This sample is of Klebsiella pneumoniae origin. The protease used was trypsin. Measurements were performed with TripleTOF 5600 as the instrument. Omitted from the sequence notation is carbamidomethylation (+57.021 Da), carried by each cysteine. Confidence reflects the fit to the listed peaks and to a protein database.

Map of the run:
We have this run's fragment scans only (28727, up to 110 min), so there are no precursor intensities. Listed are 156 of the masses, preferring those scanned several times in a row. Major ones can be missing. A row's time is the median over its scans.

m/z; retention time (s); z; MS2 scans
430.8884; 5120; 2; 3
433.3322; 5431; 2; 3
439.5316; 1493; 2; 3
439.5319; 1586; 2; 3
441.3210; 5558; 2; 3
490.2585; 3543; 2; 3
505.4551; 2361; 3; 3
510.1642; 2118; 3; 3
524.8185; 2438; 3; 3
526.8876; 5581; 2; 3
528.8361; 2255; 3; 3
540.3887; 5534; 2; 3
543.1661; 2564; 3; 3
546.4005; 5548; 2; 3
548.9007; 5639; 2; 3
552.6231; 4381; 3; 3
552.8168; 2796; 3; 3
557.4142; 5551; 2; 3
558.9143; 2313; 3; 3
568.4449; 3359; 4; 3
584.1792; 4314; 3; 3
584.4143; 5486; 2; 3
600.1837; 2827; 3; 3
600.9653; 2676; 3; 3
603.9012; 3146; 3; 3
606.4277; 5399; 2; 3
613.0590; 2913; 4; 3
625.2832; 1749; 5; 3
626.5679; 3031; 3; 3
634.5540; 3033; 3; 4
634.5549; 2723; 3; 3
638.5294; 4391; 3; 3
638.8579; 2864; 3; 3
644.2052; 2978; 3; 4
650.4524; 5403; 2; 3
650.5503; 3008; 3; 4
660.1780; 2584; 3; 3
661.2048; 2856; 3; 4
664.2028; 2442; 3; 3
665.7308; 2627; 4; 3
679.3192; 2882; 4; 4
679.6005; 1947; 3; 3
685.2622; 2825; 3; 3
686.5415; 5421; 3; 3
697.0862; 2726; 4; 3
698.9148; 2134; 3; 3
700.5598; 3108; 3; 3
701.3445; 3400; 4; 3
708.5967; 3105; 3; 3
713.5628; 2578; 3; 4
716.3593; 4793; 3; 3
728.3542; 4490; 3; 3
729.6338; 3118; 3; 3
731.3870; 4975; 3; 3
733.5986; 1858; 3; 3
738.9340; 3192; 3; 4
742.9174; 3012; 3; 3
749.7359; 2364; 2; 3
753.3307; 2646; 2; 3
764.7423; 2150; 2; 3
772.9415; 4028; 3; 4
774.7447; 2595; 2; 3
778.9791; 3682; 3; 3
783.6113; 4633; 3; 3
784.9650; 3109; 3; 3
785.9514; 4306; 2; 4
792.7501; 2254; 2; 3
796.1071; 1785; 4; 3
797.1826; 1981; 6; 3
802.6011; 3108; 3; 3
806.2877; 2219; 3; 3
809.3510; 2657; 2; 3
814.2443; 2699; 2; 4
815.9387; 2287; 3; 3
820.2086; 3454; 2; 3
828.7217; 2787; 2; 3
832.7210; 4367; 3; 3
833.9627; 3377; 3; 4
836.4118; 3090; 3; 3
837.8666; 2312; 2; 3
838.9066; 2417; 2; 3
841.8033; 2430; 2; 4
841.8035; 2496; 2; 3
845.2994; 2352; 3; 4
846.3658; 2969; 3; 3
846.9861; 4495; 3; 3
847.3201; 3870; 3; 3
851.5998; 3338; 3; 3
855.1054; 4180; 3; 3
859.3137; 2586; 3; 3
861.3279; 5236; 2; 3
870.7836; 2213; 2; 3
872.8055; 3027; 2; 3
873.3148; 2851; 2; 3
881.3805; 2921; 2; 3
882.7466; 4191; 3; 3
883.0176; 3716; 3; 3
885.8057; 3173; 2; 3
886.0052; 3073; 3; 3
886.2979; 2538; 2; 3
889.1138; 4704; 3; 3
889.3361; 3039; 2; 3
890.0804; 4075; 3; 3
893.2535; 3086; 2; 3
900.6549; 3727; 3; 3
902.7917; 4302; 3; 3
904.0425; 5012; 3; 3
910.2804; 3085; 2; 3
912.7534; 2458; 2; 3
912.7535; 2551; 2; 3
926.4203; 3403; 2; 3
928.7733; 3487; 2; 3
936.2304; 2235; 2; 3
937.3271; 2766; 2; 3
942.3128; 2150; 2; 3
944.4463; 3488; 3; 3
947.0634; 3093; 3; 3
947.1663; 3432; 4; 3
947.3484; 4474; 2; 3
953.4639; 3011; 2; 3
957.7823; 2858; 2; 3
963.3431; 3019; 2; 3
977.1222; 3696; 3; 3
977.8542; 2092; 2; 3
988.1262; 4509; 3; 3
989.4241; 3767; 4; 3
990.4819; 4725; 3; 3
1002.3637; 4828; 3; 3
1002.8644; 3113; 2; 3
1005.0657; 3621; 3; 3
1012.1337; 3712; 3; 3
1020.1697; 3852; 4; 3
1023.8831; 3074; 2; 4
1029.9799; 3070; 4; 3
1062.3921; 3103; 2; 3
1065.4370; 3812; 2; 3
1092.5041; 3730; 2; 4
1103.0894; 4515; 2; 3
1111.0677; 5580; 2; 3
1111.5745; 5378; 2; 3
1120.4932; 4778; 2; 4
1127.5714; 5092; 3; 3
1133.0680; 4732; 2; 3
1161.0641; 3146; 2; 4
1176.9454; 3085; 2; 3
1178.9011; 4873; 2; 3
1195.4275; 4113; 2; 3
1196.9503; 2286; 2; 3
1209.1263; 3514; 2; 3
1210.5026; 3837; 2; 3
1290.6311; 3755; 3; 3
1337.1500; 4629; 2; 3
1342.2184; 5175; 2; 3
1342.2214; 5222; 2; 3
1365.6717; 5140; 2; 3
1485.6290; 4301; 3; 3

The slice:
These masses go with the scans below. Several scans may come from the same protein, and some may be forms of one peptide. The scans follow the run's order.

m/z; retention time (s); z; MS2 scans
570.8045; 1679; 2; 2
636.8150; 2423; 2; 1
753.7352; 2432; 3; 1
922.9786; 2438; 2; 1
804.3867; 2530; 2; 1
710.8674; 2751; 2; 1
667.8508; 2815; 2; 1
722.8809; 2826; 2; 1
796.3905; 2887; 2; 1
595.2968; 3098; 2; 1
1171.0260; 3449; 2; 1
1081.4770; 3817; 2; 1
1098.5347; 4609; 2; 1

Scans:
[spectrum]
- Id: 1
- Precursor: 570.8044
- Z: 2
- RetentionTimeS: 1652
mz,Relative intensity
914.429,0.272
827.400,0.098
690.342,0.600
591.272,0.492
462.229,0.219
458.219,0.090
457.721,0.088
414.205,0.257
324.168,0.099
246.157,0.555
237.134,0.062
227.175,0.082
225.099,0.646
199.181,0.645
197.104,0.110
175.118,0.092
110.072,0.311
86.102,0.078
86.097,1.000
ID: IISHVESEAR
ID confidence: 99%
What each peak is: {"L/I immonium": 86.097, "H immonium": 110.072, "y1": 175.118, "int. SH-28": 197.104, "a2": 199.181, "int. SH": 225.099, "b2": 227.175, "int. HV": 237.134, "y2": 246.157, "int. SHV": 324.168, "y7(2+)": 414.205, "y8(2+)": 457.721, "y8(2+) isotope": 458.219, "y4": 462.229, "y5": 591.272, "y6": 690.342, "y7": 827.400, "y8": 914.429}

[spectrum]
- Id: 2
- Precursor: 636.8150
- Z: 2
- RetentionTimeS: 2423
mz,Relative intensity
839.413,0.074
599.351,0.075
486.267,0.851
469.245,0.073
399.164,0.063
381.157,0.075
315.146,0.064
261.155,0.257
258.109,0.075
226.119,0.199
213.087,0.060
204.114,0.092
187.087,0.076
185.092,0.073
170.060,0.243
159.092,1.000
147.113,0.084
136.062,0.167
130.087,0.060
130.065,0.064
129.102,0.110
ID: ETWQELPQNK
ID confidence: 90%
What each peak is: {"y1-18": 129.102, "y1-17": 130.087, "y1": 147.113, "W immonium": 159.092, "b2-18": 213.087, "int. PQ": 226.119, "int. QE": 258.109, "y2": 261.155, "int. WQ": 315.146, "b3-18": 399.164, "y4-17": 469.245, "y4": 486.267, "y5": 599.351, "y7-17": 839.413}

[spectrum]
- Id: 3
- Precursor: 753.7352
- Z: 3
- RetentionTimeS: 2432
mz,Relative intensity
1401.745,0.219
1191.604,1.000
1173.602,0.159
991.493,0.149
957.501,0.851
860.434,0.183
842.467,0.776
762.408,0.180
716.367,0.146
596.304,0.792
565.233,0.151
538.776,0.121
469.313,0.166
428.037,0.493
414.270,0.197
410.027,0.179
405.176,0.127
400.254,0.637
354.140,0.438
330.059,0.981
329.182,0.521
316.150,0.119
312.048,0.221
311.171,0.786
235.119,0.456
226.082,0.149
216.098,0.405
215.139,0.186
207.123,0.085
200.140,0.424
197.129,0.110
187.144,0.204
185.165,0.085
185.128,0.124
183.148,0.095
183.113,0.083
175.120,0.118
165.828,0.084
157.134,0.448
ID: ITNITDVTPIPHN[Deamidated]GCRPPKK
ID confidence: 90%
What each peak is: {"a2": 187.144, "b2-18": 197.129, "int. PH-28": 207.123, "b2": 215.139, "int. TN": 216.098, "int. PH": 235.119, "b3-18": 311.171, "int. TDV": 316.150, "b3": 329.182, "y4": 469.313, "y10(2+)": 596.304, "y7": 842.467, "y8": 957.501, "y10": 1191.604, "y12": 1401.745}

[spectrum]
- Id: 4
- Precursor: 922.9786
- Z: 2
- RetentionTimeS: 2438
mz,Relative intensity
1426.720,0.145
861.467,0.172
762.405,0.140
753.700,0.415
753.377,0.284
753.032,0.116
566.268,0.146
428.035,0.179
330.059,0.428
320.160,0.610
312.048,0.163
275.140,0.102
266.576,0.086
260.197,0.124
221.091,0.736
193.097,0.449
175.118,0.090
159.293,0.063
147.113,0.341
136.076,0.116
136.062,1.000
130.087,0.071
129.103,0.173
ID: GYVVTNNHVVDNATTIK
ID confidence: 90%
What each peak is: {"y1-18": 129.103, "y1-17": 130.087, "Y immonium": 136.076, "y1": 147.113, "a2": 193.097, "b2": 221.091, "y2": 260.197, "b3": 320.160, "y7": 762.405, "y8": 861.467, "y13": 1426.720}

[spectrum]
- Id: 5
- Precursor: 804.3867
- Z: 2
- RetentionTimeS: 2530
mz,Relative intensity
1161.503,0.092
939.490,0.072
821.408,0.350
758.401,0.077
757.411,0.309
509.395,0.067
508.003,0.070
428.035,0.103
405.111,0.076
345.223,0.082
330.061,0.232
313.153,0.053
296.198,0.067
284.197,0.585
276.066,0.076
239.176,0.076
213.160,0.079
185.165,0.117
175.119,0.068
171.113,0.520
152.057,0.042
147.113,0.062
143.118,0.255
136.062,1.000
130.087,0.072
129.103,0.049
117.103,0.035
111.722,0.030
ID: AVIVCDEPSTM[Oxidation]ELK
ID confidence: 90%
What each peak is: {"y1-18": 129.103, "y1-17": 130.087, "a2": 143.118, "y1": 147.113, "b2": 171.113, "b3": 284.197, "y7-64": 757.411, "y7": 821.408, "y10-64": 1161.503}

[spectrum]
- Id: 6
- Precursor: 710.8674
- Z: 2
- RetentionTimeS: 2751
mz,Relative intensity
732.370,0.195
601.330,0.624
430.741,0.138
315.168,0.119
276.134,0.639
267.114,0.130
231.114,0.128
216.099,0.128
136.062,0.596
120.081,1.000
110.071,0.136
ID: GAFVSQVMPGSAAAK
ID confidence: 60%
What each peak is: {"F immonium": 120.081, "int. SQ": 216.099, "int. VM": 231.114, "b3": 276.134, "int. VSQ": 315.168, "y7": 601.330, "y8": 732.370}

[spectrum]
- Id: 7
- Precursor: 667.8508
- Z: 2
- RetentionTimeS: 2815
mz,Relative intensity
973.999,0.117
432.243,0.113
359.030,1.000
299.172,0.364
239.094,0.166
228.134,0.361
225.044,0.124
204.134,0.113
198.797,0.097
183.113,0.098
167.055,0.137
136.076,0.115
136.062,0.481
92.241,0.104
ID: INAVQDVYLDGK
ID confidence: 90%
What each peak is: {"Y immonium": 136.076, "y2": 204.134, "b2": 228.134, "b3": 299.172, "y4": 432.243}

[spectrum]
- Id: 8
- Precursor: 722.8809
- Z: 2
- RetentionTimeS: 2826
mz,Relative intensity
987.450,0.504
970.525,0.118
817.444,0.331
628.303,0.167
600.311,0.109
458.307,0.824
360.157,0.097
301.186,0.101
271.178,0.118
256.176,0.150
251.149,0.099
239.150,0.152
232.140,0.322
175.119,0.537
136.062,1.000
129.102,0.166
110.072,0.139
ID: VRENEPFDVALR
ID confidence: 90%
What each peak is: {"y1": 175.119, "b2-17": 239.150, "b2": 256.176, "y2-17": 271.178, "int. PFD": 360.157, "y4": 458.307, "a5": 600.311, "b5": 628.303, "b8": 987.450}

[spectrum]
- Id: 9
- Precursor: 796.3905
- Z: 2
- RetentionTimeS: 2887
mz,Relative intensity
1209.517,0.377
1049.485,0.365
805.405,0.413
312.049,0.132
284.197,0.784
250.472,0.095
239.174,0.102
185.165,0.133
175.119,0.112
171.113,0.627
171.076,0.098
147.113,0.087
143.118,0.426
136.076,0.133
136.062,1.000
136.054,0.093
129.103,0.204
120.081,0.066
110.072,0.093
Compared with scan 5, this peptide measures about 15.99 Da lighter. The peaks in common include that scan's b2, b3 and y1.
ID: AVIVCDEPSTMELK
ID confidence: 90%
What each peak is: {"y1-18": 129.103, "a2": 143.118, "y1": 147.113, "b2": 171.113, "b3": 284.197, "y9": 1049.485, "y10": 1209.517}

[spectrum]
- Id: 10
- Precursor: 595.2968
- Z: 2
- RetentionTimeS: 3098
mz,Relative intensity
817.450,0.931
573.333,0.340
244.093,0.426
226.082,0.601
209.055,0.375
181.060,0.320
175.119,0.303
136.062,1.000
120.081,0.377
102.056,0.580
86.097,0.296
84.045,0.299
ID: ENEPFDVALR
ID confidence: 90%
What each peak is: {"E-18 immonium": 84.045, "L/I immonium": 86.097, "a1": 102.056, "F immonium": 120.081, "y1": 175.119, "b2-18": 226.082, "b2": 244.093, "y5": 573.333, "y7": 817.450}

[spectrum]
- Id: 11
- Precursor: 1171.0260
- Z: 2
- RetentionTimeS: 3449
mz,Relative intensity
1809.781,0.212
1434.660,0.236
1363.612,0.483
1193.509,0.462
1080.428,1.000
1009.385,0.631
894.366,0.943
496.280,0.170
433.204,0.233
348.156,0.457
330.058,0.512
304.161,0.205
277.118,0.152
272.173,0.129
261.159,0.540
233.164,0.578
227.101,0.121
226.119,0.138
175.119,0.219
ID: LFEAASQCAGLLADCTAEEER
ID confidence: 99%
What each peak is: {"y1": 175.119, "a2": 233.164, "b2": 261.159, "int. FE": 277.118, "y2": 304.161, "int. FEA": 348.156, "y3": 433.204, "y7": 894.366, "y8": 1009.385, "y9": 1080.428, "y10": 1193.509, "y12": 1363.612, "y13": 1434.660, "y16": 1809.781}

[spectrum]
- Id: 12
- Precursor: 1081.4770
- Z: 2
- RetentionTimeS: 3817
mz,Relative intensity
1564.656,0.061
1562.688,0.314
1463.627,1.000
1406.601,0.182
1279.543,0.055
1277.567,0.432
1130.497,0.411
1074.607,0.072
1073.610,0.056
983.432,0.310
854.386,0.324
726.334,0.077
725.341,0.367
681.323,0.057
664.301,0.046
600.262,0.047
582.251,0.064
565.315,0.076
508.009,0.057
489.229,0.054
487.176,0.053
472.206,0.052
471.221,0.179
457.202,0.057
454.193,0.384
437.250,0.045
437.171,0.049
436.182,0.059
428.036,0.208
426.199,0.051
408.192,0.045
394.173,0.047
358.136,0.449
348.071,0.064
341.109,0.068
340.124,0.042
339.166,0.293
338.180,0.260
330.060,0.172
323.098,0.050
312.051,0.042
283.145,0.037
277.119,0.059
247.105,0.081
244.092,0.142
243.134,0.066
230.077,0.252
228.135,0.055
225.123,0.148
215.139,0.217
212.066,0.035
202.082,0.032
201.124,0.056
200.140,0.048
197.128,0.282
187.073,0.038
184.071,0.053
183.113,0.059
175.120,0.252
ID: EINDQVGEFFEECQVYR
ID confidence: 99%
What each peak is: {"y1": 175.120, "int. GE": 187.073, "int. IN-28": 200.140, "int. ND-28": 202.082, "a2": 215.139, "b2-18": 225.123, "int. IN": 228.135, "int. ND": 230.077, "b2": 243.134, "int. DQ": 244.092, "int. EF": 277.119, "y2": 338.180, "b3-18": 339.166, "int. NDQ": 358.136, "y3": 437.250, "b4-18": 454.193, "int. NDQV": 457.202, "int. INDQ": 471.221, "b4": 472.206, "y4": 565.315, "b5-18": 582.251, "b5": 600.262, "b6-18": 681.323, "y5": 725.341, "y6": 854.386, "y7": 983.432, "y8": 1130.497, "y9": 1277.567, "y10": 1406.601, "y11": 1463.627, "y12": 1562.688}

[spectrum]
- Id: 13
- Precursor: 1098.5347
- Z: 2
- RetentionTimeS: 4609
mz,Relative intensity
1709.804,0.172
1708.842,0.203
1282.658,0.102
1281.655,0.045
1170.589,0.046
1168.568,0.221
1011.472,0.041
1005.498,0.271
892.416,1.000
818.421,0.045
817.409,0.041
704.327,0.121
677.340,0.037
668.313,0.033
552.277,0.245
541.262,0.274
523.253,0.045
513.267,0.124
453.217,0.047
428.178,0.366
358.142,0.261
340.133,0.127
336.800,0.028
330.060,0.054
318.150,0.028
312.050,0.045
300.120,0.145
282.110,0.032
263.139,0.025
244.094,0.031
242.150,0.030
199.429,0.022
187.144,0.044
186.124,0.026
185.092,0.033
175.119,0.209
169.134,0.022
ID: CITIPSDQLYLPGADYVDR
ID confidence: 90%
What each peak is: {"y1": 175.119, "int. PS": 185.092, "int. QL": 242.150, "int. DQ": 244.094, "int. YV": 263.139, "int. PSD-18": 282.110, "int. PSD": 300.120, "int. PSDQ": 428.178, "int. PSDQL": 541.262, "y4": 552.277, "int. PSDQLY": 704.327, "y8": 892.416, "y9": 1005.498, "b9-17": 1011.472, "y10": 1168.568, "y11": 1281.655, "y15": 1708.842}

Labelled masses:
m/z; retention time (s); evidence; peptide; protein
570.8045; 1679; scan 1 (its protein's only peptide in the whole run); IISHVESEAR; uspF (rests on one peptide)
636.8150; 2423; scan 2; ETWQELPQNK; zwf
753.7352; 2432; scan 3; ITNITDVTPIPHN[Deamidated]GCRPPKK; rpsK
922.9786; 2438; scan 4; GYVVTNNHVVDNATTIK; degP
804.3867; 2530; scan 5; AVIVCDEPSTM[Oxidation]ELK; nagB
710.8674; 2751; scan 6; GAFVSQVMPGSAAAK (uncertain); degP, if the peptide is right
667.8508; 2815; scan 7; INAVQDVYLDGK; fbaB
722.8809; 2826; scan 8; VRENEPFDVALR; rpsU
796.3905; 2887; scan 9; AVIVCDEPSTMELK; nagB
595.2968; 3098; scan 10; ENEPFDVALR; rpsU
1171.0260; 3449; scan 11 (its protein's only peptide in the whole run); LFEAASQCAGLLADCTAEEER; ispB (rests on one peptide)
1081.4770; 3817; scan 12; EINDQVGEFFEECQVYR; zwf
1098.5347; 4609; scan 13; CITIPSDQLYLPGADYVDR; fbaB

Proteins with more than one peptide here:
- Scans 2 and 12: 2 peptides of Glucose-6-phosphate 1-dehydrogenase (zwf, A0A0W8ARJ0). These scans cover residues 158-174 and 362-371 of its 491 residues.
- Scans 7 and 13: 2 peptides of Fructose-bisphosphate aldolase class 1 (fbaB, A6TBJ6). These scans cover residues 20-38 and 335-346 of its 350 residues.
- Scans 8 and 10: 2 peptides of Small ribosomal subunit protein bS21 (rpsU, A6TE47). These scans cover residues 6-17 of its 71 residues.